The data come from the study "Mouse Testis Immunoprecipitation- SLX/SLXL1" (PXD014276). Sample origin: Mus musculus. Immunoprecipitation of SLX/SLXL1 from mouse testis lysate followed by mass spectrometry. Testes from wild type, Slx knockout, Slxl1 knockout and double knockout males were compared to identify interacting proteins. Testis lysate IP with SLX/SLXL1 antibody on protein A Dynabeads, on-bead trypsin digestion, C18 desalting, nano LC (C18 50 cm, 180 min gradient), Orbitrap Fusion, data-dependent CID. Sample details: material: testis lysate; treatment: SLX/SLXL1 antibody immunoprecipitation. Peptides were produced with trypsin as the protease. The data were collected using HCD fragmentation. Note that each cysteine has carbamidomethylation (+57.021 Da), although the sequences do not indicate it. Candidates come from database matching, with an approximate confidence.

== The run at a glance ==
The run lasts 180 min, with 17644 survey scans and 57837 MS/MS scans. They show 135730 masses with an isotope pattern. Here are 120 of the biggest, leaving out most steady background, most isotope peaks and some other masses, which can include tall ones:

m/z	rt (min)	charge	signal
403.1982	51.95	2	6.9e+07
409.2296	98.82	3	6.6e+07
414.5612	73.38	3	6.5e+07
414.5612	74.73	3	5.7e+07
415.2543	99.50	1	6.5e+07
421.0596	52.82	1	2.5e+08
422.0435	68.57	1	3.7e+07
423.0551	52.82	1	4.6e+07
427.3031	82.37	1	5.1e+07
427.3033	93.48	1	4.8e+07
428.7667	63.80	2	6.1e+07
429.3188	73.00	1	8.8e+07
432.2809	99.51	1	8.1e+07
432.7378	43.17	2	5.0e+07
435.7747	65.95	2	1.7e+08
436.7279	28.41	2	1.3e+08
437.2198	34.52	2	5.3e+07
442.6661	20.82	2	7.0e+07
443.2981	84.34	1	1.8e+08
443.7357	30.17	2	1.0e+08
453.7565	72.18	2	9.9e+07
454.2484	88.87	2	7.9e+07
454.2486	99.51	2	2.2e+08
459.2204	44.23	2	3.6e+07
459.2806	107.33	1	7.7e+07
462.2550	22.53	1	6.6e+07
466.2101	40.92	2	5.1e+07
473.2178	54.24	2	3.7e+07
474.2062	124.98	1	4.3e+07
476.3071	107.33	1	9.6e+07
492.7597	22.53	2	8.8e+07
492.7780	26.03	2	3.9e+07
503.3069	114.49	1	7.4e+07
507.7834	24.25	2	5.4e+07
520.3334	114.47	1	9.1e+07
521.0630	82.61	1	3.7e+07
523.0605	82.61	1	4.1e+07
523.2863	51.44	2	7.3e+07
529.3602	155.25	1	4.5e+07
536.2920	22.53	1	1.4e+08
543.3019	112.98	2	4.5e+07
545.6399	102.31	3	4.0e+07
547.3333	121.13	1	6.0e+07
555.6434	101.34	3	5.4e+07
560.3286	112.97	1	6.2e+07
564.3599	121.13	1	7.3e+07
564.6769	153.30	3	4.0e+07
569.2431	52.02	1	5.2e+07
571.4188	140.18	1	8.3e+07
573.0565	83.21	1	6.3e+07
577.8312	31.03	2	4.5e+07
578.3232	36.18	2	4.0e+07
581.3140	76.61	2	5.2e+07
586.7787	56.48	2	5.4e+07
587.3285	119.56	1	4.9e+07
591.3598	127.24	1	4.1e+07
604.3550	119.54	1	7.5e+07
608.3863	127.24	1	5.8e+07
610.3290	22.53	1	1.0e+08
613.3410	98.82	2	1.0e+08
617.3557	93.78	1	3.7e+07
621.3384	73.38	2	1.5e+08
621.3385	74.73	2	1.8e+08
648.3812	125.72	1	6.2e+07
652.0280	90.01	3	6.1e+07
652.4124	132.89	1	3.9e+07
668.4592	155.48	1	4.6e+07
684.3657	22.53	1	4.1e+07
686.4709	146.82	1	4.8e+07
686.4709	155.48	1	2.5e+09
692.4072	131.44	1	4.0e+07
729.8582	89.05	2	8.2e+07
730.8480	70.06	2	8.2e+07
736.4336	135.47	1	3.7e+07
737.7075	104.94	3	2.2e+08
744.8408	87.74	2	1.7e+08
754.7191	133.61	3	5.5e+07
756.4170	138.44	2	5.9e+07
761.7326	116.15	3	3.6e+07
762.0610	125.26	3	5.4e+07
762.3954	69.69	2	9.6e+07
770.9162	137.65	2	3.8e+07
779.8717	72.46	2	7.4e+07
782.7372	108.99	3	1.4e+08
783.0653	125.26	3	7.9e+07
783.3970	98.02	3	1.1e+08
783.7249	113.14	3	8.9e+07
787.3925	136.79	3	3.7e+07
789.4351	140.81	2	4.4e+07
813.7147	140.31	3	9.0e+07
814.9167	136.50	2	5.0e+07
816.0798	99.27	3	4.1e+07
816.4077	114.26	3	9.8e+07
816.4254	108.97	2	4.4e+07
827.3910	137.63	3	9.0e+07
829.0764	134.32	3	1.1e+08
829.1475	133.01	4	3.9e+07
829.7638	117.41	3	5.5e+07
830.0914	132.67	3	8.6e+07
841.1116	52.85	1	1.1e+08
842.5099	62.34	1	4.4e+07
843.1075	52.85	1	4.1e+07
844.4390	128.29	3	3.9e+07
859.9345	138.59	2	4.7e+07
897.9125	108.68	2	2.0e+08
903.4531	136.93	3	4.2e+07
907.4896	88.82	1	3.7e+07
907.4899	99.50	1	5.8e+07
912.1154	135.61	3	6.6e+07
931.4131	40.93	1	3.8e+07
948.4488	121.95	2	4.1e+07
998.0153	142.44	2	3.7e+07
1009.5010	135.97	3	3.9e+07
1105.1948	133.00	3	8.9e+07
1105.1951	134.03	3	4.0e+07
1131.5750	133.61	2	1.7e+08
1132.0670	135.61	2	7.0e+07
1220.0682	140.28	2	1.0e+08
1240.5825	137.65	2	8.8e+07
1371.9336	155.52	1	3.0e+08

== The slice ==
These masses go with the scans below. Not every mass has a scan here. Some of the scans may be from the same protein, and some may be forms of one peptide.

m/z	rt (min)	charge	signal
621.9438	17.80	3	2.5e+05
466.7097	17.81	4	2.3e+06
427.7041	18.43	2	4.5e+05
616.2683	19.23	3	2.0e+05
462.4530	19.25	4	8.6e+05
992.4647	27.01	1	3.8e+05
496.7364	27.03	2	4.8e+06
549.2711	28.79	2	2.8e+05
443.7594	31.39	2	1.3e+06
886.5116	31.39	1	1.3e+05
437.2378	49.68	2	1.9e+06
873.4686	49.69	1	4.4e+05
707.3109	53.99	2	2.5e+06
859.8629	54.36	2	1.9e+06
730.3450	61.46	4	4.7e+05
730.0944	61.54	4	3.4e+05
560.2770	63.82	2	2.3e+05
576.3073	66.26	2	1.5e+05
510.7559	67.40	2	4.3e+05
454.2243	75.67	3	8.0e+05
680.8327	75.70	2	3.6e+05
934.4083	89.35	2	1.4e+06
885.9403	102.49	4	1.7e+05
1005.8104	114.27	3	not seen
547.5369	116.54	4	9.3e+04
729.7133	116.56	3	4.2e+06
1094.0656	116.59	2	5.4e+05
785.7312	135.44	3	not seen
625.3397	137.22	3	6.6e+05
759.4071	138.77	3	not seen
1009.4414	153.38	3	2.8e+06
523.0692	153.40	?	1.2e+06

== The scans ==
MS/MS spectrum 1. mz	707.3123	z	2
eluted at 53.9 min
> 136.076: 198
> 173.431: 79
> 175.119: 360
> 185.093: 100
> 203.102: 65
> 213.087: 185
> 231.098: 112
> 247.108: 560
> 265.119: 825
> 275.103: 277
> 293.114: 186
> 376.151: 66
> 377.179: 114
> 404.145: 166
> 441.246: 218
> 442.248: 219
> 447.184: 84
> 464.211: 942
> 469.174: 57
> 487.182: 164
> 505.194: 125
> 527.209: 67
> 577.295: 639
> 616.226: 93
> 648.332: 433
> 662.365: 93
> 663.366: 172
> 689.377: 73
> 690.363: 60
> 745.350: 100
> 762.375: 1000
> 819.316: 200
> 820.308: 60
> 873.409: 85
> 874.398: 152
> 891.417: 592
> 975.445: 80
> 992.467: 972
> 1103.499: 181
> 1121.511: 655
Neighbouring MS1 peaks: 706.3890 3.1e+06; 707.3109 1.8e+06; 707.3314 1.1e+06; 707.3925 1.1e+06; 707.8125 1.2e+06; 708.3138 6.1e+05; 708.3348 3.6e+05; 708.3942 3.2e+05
Best candidate: EYETENAISSDR (near certain)
Protein: Serine/threonine-protein kinase Nek1 (Nek1, P51954)
What each peak is: {"imm Y": 136.08, "y1": 175.12, "ET-28 internal": 203.10, "ET-18 internal": 213.09, "ET internal": 231.10, "a2": 265.12, "b2-18": 275.10, "b2": 293.11, "y3": 377.18, "b3-18": 404.15, "y4-17": 447.18, "y4": 464.21, "b4-18": 505.19, "y5": 577.30, "y6": 648.33, "y7-17": 745.35, "y7": 762.38, "b7-18": 819.32, "b7-17": 820.31, "y8-18": 873.41, "y8-17": 874.40, "y8": 891.42, "y9-17": 975.45, "y9": 992.47, "y10-18": 1103.50, "y10": 1121.51}

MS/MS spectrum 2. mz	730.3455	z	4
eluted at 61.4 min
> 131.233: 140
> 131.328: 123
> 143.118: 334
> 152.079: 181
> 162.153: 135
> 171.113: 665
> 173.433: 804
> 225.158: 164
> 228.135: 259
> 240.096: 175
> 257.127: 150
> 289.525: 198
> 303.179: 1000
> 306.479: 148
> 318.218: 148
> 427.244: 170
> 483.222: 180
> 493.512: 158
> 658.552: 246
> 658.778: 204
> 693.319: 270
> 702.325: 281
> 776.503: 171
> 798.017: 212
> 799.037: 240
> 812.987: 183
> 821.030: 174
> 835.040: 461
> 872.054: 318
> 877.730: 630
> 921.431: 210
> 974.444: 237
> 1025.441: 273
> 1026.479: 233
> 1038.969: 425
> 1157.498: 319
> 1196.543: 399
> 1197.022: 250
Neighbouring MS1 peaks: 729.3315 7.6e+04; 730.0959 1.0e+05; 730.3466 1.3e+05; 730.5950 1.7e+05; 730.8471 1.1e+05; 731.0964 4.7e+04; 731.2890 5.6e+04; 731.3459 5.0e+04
Best candidate: VAVQQSEVCEDRIPGNVDQSCKDQR selected as M+1 (very likely)
Protein: Serine/threonine-protein kinase Nek1 (Nek1, P51954)
What each peak is: {"a2": 143.12, "b2": 171.11, "y2": 303.18, "PGNVD internal": 483.22, "y12-18^2": 693.32, "y12^2": 702.33, "y7": 921.43, "y17^2": 1038.97, "y20^2": 1196.54}

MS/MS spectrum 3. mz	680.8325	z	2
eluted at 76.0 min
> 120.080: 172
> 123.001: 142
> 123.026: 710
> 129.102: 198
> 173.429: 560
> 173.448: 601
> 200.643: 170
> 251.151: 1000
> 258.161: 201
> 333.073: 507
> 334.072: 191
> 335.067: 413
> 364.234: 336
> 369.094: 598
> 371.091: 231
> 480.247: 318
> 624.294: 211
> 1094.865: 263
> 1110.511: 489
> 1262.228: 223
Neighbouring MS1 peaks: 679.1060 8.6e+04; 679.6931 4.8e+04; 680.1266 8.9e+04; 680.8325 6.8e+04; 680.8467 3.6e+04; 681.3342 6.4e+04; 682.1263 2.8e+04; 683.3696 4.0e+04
Best candidate: LHLEQEMGFEK (very likely)
Protein: Serine/threonine-protein kinase Nek1 (Nek1, P51954)
What each peak is: {"imm F": 120.08, "y1-18": 129.10, "b2": 251.15, "b3": 364.23, "y4": 480.25, "y10^2": 624.29, "y9": 1110.51}

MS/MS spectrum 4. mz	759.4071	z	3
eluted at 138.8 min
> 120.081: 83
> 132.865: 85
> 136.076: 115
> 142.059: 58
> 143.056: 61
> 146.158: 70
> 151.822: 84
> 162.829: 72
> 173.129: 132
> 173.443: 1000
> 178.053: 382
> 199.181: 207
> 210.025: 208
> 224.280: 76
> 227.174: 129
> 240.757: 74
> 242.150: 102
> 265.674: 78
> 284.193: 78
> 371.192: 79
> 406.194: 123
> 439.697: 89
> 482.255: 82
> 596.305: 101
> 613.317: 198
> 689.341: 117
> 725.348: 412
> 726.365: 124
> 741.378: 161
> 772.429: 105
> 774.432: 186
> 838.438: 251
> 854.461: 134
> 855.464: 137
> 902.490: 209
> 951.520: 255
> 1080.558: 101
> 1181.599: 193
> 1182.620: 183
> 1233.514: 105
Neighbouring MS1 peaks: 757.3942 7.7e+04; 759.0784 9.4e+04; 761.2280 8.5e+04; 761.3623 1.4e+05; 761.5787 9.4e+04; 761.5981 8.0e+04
Best candidate: ILGEAELQLQTELLENTSFK (near certain)
Protein: Serine/threonine-protein kinase Nek1 (Nek1, P51954)
What each peak is: {"imm F": 120.08, "a2": 199.18, "b2": 227.17, "b3": 284.19, "ELQ internal": 371.19, "y4": 482.26, "y5": 596.31, "b6": 613.32, "y6": 725.35, "y7": 838.44, "b8": 854.46, "b8 13C": 855.46, "y8": 951.52, "y9": 1080.56, "y10": 1181.60}

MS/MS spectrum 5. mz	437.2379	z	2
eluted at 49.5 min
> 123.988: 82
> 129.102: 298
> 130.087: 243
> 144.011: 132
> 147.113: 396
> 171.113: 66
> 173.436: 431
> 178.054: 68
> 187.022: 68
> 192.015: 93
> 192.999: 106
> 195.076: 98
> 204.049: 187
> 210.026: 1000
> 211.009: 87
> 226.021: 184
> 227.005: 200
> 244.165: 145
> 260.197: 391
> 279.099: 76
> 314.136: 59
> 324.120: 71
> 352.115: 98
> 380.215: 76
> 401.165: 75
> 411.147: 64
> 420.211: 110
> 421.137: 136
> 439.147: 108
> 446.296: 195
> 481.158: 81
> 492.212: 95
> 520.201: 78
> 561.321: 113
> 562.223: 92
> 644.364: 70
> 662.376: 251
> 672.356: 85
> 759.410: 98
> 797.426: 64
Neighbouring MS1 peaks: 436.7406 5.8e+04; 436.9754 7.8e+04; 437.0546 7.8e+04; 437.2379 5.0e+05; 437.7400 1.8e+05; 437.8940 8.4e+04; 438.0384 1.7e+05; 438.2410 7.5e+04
Best candidate: NPTDSVLK (near certain)
Protein: Serine/threonine-protein kinase Nek1 (Nek1, P51954)
What each peak is: {"y1-18": 129.10, "y1-17": 130.09, "y1": 147.11, "b2-17": 195.08, "y2": 260.20, "PTD internal": 314.14, "y7^2": 380.22, "PTDS internal": 401.17, "b4-17": 411.15, "y4": 446.30, "y5": 561.32, "y6-18": 644.36, "y6": 662.38, "y7": 759.41}

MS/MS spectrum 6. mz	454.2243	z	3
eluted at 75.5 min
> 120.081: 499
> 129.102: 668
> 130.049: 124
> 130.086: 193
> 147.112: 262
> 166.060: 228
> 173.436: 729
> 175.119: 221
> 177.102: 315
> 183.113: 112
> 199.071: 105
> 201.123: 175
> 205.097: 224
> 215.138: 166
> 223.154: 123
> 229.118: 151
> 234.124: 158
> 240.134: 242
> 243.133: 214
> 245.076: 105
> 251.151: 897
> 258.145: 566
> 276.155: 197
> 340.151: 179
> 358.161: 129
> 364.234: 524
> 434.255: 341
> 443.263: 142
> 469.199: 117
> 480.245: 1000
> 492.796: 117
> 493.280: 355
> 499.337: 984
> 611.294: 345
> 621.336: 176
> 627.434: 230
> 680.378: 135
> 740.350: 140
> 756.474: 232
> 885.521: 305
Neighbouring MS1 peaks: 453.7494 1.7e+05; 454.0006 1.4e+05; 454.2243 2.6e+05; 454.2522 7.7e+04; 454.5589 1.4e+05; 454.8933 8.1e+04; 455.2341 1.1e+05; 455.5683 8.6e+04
Same neutral mass as scan 3, at another charge. Recurring here: scan 3's b2, b3 and y4.
Best candidate: LHLEQEMGFEK (near certain)
Protein: Serine/threonine-protein kinase Nek1 (Nek1, P51954)
What each peak is: {"imm F": 120.08, "y1-18": 129.10, "y1-17": 130.09, "y1": 147.11, "GF-28 internal": 177.10, "GF internal": 205.10, "LE-28 internal": 215.14, "a2": 223.15, "LE internal": 243.13, "b2": 251.15, "y2-18": 258.15, "y2": 276.16, "b3": 364.23, "y4": 480.25, "b4": 493.28, "b5": 621.34}

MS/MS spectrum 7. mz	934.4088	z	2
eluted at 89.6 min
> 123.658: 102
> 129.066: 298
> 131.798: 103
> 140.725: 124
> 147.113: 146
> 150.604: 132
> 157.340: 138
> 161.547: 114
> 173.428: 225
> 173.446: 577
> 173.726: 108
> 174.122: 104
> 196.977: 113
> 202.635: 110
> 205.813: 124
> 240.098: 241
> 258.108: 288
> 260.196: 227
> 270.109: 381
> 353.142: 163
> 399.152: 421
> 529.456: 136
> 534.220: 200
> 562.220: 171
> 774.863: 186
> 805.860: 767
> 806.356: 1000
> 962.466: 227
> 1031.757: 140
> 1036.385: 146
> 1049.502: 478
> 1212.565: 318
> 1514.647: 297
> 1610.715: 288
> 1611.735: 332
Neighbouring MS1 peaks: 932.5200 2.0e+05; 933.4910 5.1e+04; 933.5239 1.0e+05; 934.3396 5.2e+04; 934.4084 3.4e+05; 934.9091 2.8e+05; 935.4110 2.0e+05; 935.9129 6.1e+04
Best candidate: EQPGDEYSEEEESVLK (very likely)
Protein: Serine/threonine-protein kinase Nek1 (Nek1, P51954)
What each peak is: {"y1": 147.11, "b2-18": 240.10, "b2": 258.11, "y2": 260.20, "PGD internal": 270.11, "PGDE internal": 399.15, "y14^2": 805.86, "y14^2 13C": 806.36, "y8": 962.47, "y9": 1049.50, "y10": 1212.57, "y14": 1610.72}

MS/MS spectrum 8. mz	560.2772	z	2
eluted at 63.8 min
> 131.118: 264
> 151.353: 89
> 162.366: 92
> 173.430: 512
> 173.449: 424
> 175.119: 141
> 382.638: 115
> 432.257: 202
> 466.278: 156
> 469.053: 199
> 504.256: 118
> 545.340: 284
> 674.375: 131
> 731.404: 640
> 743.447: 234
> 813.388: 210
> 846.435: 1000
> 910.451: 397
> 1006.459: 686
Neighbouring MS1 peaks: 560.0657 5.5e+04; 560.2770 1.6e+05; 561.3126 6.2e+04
Best candidate: LCLGEDSLGR (very likely)
Protein: Lamin tail domain-containing protein 2 (Lmntd2, Q0VET5)
What each peak is: {"y1": 175.12, "y4": 432.26, "y8": 846.44, "y9": 1006.46}

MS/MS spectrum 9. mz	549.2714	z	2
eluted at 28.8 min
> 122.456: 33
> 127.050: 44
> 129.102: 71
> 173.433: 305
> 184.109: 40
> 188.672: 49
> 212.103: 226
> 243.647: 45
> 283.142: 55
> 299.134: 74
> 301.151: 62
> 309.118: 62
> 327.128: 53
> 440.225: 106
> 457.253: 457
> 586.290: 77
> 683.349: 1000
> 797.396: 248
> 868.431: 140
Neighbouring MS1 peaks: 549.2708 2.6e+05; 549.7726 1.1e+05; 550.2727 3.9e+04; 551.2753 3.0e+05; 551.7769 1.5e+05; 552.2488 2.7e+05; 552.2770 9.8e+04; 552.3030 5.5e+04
Best candidate: GTAANPEPANR (near certain)
Protein: Centrosomal protein of 170 kDa protein B (Cep170b, Q80U49)
What each peak is: {"b3-18": 212.10, "b4-18": 283.14, "b4": 301.15, "y4-17": 440.23, "y4": 457.25, "y6": 683.35, "y7": 797.40, "y8": 868.43}

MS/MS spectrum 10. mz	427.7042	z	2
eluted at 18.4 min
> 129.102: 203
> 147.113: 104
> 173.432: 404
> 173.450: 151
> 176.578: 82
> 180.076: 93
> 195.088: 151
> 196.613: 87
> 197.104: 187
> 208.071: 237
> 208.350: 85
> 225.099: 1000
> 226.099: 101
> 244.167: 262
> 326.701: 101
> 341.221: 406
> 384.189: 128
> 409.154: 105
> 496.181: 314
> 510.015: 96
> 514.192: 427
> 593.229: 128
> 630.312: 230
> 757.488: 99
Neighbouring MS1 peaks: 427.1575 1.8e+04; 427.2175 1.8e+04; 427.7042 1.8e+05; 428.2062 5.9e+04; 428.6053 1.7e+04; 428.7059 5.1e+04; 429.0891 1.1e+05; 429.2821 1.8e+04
Best candidate: SHSDSPPK (near certain)
Protein: Serine/threonine-protein kinase Nek1 (Nek1, P51954)
What each peak is: {"y1-18": 129.10, "y1": 147.11, "a2": 197.10, "b2": 225.10, "y2": 244.17, "y3": 341.22, "y7^2": 384.19, "b5-18": 496.18, "b5": 514.19, "b6-18": 593.23, "y6": 630.31}

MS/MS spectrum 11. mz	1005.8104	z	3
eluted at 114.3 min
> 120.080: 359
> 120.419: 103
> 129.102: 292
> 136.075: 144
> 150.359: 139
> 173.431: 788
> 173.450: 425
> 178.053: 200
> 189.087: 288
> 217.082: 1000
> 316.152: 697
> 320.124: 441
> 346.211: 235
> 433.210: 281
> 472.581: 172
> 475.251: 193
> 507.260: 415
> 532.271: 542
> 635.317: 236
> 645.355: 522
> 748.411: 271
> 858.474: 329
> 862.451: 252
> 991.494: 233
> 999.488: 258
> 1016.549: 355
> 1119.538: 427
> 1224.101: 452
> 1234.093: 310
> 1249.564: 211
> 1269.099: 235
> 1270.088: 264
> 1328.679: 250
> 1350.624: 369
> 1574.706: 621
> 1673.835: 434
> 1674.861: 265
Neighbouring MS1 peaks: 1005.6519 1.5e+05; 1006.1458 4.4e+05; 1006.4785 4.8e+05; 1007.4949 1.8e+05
Best candidate: SEVYAEEENYKPLLTEEENLQCISK (very likely)
Protein: Serine/threonine-protein kinase Nek1 (Nek1, P51954)
What each peak is: {"y1-18": 129.10, "imm Y": 136.08, "a2": 189.09, "b2": 217.08, "b3": 316.15, "y4": 507.26, "y5": 635.32, "y6": 748.41, "y7": 862.45, "y8": 991.49, "y10": 1249.56, "y21^2": 1269.10, "y11": 1350.62, "y14": 1673.84}

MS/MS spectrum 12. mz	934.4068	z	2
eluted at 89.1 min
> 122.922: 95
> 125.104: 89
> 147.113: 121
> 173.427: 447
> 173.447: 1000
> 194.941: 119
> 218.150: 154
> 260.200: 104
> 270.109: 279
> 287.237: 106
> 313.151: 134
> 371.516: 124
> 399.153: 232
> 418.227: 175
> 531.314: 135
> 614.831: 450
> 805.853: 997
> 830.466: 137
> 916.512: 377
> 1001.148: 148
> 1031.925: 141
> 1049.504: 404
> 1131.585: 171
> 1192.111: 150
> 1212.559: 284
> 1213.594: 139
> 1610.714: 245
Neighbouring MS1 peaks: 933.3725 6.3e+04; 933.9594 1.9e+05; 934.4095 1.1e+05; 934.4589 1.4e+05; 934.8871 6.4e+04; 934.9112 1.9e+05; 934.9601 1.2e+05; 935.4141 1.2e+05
The same precursor as scan 7. Shared peaks include that scan's y1, y2, y9, y10, y14 and y14^2.
Best candidate: EQPGDEYSEEEESVLK (very likely)
Protein: Serine/threonine-protein kinase Nek1 (Nek1, P51954)
What each peak is: {"y1": 147.11, "y2": 260.20, "PGD internal": 270.11, "PGDE internal": 399.15, "y14^2": 805.85, "y9": 1049.50, "y10": 1212.56, "y14": 1610.71}

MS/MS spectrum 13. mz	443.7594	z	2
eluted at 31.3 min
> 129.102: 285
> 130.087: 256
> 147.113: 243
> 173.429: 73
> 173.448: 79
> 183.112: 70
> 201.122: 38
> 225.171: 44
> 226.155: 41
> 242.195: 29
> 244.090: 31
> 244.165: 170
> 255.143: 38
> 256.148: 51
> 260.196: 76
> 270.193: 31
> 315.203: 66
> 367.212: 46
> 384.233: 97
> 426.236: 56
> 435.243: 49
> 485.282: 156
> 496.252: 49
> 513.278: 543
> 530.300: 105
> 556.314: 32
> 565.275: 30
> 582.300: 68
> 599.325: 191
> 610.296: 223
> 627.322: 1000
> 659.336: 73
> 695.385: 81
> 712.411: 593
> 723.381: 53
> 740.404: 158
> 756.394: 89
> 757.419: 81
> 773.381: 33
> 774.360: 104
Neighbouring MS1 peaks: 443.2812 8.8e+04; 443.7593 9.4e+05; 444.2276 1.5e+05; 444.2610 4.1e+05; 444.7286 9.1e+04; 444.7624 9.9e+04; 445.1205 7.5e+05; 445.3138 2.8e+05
Best candidate: RLNENLK (near certain)
Protein: Serine/threonine-protein kinase Nek1 (Nek1, P51954)
What each peak is: {"y1-18": 129.10, "y1-17": 130.09, "y1": 147.11, "a2": 242.20, "y2": 260.20, "b2": 270.19, "b3-17": 367.21, "b3": 384.23, "precursor-17^2": 435.24, "a4": 485.28, "b4-17": 496.25, "b4": 513.28, "a5": 599.33, "b5-17": 610.30, "b5": 627.32, "a6": 712.41, "b6-17": 723.38, "b6": 740.40}

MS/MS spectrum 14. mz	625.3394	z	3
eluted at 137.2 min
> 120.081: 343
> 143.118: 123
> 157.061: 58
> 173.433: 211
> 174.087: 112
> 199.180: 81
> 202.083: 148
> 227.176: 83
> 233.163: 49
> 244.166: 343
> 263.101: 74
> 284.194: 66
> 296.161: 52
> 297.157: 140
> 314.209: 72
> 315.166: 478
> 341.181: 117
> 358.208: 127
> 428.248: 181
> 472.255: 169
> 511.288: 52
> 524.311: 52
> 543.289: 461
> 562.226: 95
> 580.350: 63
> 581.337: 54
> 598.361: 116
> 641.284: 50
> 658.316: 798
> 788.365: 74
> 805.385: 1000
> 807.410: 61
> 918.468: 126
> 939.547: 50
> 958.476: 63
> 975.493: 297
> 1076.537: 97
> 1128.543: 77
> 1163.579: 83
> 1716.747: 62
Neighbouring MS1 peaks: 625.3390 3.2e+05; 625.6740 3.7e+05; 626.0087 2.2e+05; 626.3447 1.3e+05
Best candidate: NSLLIGLSTGLFDANNPK (near certain)
Protein: Serine/threonine-protein kinase Nek1 (Nek1, P51954)
What each peak is: {"imm F": 120.08, "a2": 174.09, "LL-28 internal": 199.18, "b2": 202.08, "LL internal": 227.18, "y2": 244.17, "FD internal": 263.10, "LIG internal": 284.19, "b3-18": 297.16, "SLL internal": 314.21, "b3": 315.17, "y3-17": 341.18, "y3": 358.21, "b4": 428.25, "y4": 472.26, "b5-17": 524.31, "y5": 543.29, "b6-18": 580.35, "b6": 598.36, "y6-17": 641.28, "y6": 658.32, "y7-17": 788.37, "y7": 805.39, "y8": 918.47, "y9": 975.49, "y10": 1076.54, "y11": 1163.58}

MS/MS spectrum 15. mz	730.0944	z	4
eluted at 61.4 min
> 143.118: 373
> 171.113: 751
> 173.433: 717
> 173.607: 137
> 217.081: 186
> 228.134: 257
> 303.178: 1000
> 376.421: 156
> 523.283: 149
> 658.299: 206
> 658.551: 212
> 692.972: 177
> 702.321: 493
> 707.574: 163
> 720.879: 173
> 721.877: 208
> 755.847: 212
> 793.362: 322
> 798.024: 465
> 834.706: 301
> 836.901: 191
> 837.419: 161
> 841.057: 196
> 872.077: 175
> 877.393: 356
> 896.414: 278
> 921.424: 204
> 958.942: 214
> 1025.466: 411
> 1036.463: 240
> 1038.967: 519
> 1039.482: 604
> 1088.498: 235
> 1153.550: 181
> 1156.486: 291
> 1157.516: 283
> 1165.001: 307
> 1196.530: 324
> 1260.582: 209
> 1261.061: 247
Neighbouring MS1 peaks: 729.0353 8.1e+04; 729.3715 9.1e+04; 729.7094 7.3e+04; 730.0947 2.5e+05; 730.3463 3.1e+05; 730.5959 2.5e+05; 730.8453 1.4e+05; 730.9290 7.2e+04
Best candidate: VAVQQSEVCEDRIPGNVDQSCKDQR (near certain)
Protein: Serine/threonine-protein kinase Nek1 (Nek1, P51954)
What each peak is: {"a2": 143.12, "b2": 171.11, "SE internal": 217.08, "VQ internal": 228.13, "y2": 303.18, "y17^3": 692.97, "y12^2": 702.32, "y6": 793.36, "y20^3": 798.02, "y14^2": 836.90, "y7": 921.42, "y16^2": 958.94, "y8": 1036.46, "y17^2": 1038.97, "y18^2": 1088.50, "y20^2": 1196.53, "y21^2": 1260.58}

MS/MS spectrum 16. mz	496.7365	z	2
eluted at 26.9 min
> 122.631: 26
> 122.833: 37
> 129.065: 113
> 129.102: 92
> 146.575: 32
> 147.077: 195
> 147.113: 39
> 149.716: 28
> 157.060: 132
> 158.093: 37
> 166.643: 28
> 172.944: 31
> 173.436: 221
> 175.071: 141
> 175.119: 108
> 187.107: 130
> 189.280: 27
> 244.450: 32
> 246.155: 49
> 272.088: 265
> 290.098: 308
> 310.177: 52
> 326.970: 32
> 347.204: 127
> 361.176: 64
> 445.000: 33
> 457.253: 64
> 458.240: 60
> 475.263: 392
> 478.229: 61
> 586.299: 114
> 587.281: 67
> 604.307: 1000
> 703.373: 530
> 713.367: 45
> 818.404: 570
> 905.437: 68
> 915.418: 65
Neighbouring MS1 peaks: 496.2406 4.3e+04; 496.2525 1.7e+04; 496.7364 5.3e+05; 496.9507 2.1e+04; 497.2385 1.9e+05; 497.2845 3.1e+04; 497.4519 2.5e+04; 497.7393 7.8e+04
Best candidate: SSDVEQTAR (near certain)
Protein: Serine/threonine-protein kinase Nek1 (Nek1, P51954)
What each peak is: {"a2": 147.08, "b2-18": 157.06, "y1-17": 158.09, "b2": 175.07, "y1": 175.12, "y2": 246.16, "b3-18": 272.09, "b3": 290.10, "y3": 347.20, "y4-18": 457.25, "y4-17": 458.24, "y4": 475.26, "y5-18": 586.30, "y5-17": 587.28, "y5": 604.31, "y6": 703.37, "y7": 818.40, "y8": 905.44}

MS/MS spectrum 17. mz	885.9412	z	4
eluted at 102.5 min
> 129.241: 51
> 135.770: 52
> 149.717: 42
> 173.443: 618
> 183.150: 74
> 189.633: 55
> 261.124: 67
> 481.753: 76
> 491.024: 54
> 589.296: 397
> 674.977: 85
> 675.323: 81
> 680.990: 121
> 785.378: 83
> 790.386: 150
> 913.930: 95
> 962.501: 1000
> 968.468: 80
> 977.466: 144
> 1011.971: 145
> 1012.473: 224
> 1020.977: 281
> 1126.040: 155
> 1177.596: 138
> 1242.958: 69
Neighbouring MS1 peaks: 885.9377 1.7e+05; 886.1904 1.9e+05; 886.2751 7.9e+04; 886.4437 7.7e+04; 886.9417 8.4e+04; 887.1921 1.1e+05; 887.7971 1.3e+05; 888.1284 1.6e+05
Best candidate: DGAPHLQAPPRPSEDAEGQSPLLSQPYIPSTER (toss-up)
Protein: Nuclear receptor-binding factor 2 (Nrbf2, Q8VCQ3), if the peptide is right
What each peak is: {"PY internal": 261.12, "y8^2": 481.75, "y5": 589.30, "b20^3": 680.99, "b8": 790.39, "y8": 962.50, "b19-18^2": 968.47, "b19^2": 977.47, "b20-18^2": 1011.97, "b20-17^2": 1012.47, "b20^2": 1020.98, "b22^2": 1126.04, "y10": 1177.60}

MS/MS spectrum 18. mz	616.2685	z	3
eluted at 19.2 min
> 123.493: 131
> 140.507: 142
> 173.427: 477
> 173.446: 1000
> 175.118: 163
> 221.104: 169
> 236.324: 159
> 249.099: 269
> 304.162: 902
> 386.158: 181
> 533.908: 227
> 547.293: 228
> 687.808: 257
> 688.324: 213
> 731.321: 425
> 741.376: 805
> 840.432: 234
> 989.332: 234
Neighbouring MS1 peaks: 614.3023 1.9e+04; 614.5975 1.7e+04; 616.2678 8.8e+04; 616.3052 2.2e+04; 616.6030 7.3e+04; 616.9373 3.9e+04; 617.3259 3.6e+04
Best candidate: (pyro)-QHHSGSCETVGHKDER (near certain)
Protein: Serine/threonine-protein kinase Nek1 (Nek1, P51954)
What each peak is: {"y1": 175.12, "a2": 221.10, "b2": 249.10, "y2": 304.16, "b3": 386.16, "y4": 547.29, "y12^2": 687.81, "y13^2": 731.32, "y6": 741.38, "y7": 840.43}

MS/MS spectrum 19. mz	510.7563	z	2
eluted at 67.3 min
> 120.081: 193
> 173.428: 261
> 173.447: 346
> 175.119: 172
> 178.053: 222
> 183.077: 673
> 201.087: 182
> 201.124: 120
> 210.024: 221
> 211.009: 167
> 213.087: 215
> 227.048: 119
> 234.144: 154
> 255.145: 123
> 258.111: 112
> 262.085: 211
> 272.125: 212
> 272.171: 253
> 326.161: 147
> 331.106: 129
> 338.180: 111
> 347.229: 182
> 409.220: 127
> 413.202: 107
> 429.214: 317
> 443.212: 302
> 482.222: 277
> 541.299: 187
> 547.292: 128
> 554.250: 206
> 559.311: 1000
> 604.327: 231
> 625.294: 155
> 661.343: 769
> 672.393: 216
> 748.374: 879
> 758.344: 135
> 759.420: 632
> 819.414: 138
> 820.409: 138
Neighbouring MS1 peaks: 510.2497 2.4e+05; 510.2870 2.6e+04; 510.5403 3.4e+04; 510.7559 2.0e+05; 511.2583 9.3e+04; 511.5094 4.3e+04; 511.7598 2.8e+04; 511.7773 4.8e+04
Best candidate: TCSLPDLSK (near certain)
Protein: Serine/threonine-protein kinase Nek1 (Nek1, P51954)
What each peak is: {"y2": 234.14, "b2": 262.09, "b3-18": 331.11, "y3": 347.23, "SLPD internal": 413.20, "y5-18": 541.30, "y5": 559.31, "y6": 672.39, "y7": 759.42}

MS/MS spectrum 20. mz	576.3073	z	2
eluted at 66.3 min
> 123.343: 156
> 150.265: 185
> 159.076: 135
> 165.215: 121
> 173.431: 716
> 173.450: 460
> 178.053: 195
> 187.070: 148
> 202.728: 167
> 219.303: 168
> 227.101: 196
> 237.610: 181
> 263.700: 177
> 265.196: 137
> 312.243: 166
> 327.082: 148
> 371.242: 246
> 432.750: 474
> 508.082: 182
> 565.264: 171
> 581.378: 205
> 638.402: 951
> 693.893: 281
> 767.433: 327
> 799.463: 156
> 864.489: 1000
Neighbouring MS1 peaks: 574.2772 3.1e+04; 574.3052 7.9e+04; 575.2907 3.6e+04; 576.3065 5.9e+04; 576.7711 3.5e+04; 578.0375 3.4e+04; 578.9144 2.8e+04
Best candidate: TGEPEGPLPVR (near certain)
Protein: Centrosomal protein of 170 kDa protein B (Cep170b, Q80U49)
What each peak is: {"b2": 159.08, "GE internal": 187.07, "EP internal": 227.10, "y3": 371.24, "y8^2": 432.75, "y5": 581.38, "y6": 638.40, "y7": 767.43, "y8": 864.49}

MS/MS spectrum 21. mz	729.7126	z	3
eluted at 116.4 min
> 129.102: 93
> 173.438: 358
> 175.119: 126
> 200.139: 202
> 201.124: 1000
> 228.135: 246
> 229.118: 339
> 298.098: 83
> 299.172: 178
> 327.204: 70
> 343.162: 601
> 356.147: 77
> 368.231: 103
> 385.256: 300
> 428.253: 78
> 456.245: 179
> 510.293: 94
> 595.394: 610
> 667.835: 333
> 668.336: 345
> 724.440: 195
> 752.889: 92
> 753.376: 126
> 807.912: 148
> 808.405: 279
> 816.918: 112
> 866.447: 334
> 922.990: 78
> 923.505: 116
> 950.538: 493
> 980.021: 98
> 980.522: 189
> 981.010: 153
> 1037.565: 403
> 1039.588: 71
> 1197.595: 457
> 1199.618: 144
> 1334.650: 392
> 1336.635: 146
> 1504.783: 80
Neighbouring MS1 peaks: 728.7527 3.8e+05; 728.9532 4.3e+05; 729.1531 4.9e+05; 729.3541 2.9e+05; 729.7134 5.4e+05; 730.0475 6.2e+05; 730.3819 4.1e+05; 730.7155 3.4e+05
Best candidate: DLNLVQAVHCSPEEPIPIR (near certain)
Protein: Serine/threonine-protein kinase Nek1 (Nek1, P51954)
What each peak is: {"y1": 175.12, "LN-28 internal": 200.14, "a2": 201.12, "LN internal": 228.14, "b2": 229.12, "HC internal": 298.10, "VQA internal": 299.17, "NLV internal": 327.20, "b3": 343.16, "PEE internal": 356.15, "y3-17": 368.23, "y3": 385.26, "a4": 428.25, "b4": 456.25, "y5": 595.39, "b12^2": 667.84, "b12^2 13C": 668.34, "y6": 724.44, "y13^2": 752.89, "y14-18^2": 807.91, "y14-17^2": 808.41, "y14^2": 816.92, "y15^2": 866.45, "y16^2": 922.99, "y8": 950.54, "y17^2": 980.02, "y17^2 13C": 980.52, "y9": 1037.57, "y10": 1197.60, "b12": 1334.65, "y13": 1504.78}

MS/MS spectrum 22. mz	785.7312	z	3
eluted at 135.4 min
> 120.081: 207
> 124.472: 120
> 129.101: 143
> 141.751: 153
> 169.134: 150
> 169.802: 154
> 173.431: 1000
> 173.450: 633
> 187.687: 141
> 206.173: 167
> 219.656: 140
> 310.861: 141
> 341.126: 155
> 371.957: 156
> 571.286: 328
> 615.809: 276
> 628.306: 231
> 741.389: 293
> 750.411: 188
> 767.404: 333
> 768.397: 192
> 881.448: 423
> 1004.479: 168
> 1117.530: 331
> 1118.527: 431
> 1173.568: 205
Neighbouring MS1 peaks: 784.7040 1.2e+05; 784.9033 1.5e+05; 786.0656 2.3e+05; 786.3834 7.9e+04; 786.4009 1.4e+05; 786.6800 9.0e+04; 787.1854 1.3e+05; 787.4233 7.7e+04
Best candidate: NREEVIFDNLMLNPVSQLSH (very likely)
Protein: Centrosomal protein of 170 kDa protein B (Cep170b, Q80U49)
What each peak is: {"imm F": 120.08, "y5": 571.29, "b10^2": 615.81, "b5": 628.31, "b6": 741.39, "y7": 767.40, "y8": 881.45, "b9": 1117.53, "b9 13C": 1118.53}

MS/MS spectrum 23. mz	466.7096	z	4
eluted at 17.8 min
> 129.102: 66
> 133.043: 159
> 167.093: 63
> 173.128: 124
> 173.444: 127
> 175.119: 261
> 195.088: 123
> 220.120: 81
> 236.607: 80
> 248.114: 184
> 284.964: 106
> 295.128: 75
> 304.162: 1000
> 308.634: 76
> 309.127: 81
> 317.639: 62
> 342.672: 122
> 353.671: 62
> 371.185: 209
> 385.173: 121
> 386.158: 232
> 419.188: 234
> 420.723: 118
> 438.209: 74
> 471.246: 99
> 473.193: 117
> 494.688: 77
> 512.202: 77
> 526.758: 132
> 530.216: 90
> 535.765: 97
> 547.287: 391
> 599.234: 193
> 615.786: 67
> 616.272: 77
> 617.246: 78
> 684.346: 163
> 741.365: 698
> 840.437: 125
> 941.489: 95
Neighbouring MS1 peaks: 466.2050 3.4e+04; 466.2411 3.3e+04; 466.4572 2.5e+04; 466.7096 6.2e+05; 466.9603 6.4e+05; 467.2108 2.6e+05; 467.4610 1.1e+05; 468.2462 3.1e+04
Relative to scan 18, the neutral mass is about 17.03 Da heavier. Recurring here: scan 18's y1, y2, y4, y6 and y7.
Best candidate: QHHSGSCETVGHKDER (near certain)
Protein: Serine/threonine-protein kinase Nek1 (Nek1, P51954)
What each peak is: {"imm C(cam)": 133.04, "GH-28 internal": 167.09, "y1": 175.12, "GH internal": 195.09, "b4-18^2": 236.61, "b2-18": 248.11, "y2": 304.16, "b6-18^2": 308.63, "b6-17^2": 309.13, "b6^2": 317.64, "y5^2": 342.67, "y6^2": 371.19, "b3-18": 385.17, "b3-17": 386.16, "y3": 419.19, "y7^2": 420.72, "GHKD internal": 438.21, "y8^2": 471.25, "b4-17": 473.19, "y9-18^2": 526.76, "b5-17": 530.22, "y9^2": 535.77, "y4": 547.29, "y10^2": 615.79, "b6-17": 617.25, "y5": 684.35, "y6": 741.37, "y7": 840.44, "y8": 941.49}

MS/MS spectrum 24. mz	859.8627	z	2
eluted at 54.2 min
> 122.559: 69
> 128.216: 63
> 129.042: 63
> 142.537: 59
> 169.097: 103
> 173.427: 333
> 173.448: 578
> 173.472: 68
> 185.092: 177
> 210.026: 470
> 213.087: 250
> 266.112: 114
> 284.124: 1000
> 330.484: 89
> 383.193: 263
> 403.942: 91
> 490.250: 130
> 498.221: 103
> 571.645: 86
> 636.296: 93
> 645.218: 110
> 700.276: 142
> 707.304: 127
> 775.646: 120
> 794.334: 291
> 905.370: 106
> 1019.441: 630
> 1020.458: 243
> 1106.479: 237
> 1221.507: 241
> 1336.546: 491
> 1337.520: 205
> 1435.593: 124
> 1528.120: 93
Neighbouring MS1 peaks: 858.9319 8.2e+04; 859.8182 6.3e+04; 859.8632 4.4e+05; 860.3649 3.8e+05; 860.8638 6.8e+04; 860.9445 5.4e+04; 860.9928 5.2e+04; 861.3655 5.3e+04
Best candidate: DPAVDDSPQSGCDVEK (near certain)
Protein: Serine/threonine-protein kinase Nek1 (Nek1, P51954)
What each peak is: {"PA internal": 169.10, "a2": 185.09, "b2": 213.09, "b3-18": 266.11, "b3": 284.12, "b4": 383.19, "y4": 490.25, "b5": 498.22, "b7": 700.28, "y6": 707.30, "y7": 794.33, "y8-17": 905.37, "y9": 1019.44, "y10": 1106.48, "y11": 1221.51, "y12": 1336.55, "y13": 1435.59}

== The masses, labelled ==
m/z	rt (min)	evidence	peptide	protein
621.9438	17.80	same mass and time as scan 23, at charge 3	QHHSGSCETVGHKDER	Nek1
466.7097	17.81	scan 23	QHHSGSCETVGHKDER	Nek1
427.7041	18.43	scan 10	SHSDSPPK	Nek1
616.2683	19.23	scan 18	(pyro)-QHHSGSCETVGHKDER	Nek1
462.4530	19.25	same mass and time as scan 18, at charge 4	(pyro)-QHHSGSCETVGHKDER	Nek1
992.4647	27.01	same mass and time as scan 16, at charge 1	SSDVEQTAR	Nek1
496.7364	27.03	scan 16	SSDVEQTAR	Nek1
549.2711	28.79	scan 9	GTAANPEPANR	Cep170b
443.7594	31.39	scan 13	RLNENLK	Nek1
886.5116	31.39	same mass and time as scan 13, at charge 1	RLNENLK	Nek1
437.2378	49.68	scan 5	NPTDSVLK	Nek1
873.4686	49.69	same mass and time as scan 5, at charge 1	NPTDSVLK	Nek1
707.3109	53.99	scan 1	EYETENAISSDR	Nek1
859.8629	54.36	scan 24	DPAVDDSPQSGCDVEK	Nek1
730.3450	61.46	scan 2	VAVQQSEVCEDRIPGNVDQSCKDQR selected as M+1	Nek1
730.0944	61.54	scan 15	VAVQQSEVCEDRIPGNVDQSCKDQR	Nek1
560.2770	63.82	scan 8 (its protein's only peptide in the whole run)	LCLGEDSLGR	Lmntd2 (rests on one peptide)
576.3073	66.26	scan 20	TGEPEGPLPVR	Cep170b
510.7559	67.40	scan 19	TCSLPDLSK	Nek1
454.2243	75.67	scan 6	LHLEQEMGFEK	Nek1
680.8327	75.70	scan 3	LHLEQEMGFEK	Nek1
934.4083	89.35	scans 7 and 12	EQPGDEYSEEEESVLK	Nek1
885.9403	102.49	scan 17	DGAPHLQAPPRPSEDAEGQSPLLSQPYIPSTER (uncertain)	Nrbf2, if the peptide is right
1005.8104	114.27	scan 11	SEVYAEEENYKPLLTEEENLQCISK	Nek1
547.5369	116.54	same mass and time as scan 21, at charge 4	DLNLVQAVHCSPEEPIPIR	Nek1
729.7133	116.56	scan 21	DLNLVQAVHCSPEEPIPIR	Nek1
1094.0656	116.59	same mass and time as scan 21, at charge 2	DLNLVQAVHCSPEEPIPIR	Nek1
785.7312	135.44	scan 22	NREEVIFDNLMLNPVSQLSH	Cep170b
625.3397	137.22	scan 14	NSLLIGLSTGLFDANNPK	Nek1
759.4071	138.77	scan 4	ILGEAELQLQTELLENTSFK	Nek1
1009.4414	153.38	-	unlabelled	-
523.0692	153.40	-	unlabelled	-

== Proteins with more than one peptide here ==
- Scans 1, 2, 3, 4, 5, 6, 7, 10, 11, 12, 13, 14, 15, 16, 18, 19, 21, 23 and 24: 15 peptides of Serine/threonine-protein kinase Nek1 (Nek1, P51954). These scans cover residues 667-673, 682-709, 758-810, 887-927, 943-969, 974-991, 995-1003, 1064-1088 and 1136-1146 of its 1203 residues.
- Scans 9, 20 and 22: 3 peptides of Centrosomal protein of 170 kDa protein B (Cep170b, Q80U49). These scans cover residues 684-694, 1132-1142 and 1411-1430 of its 1574 residues.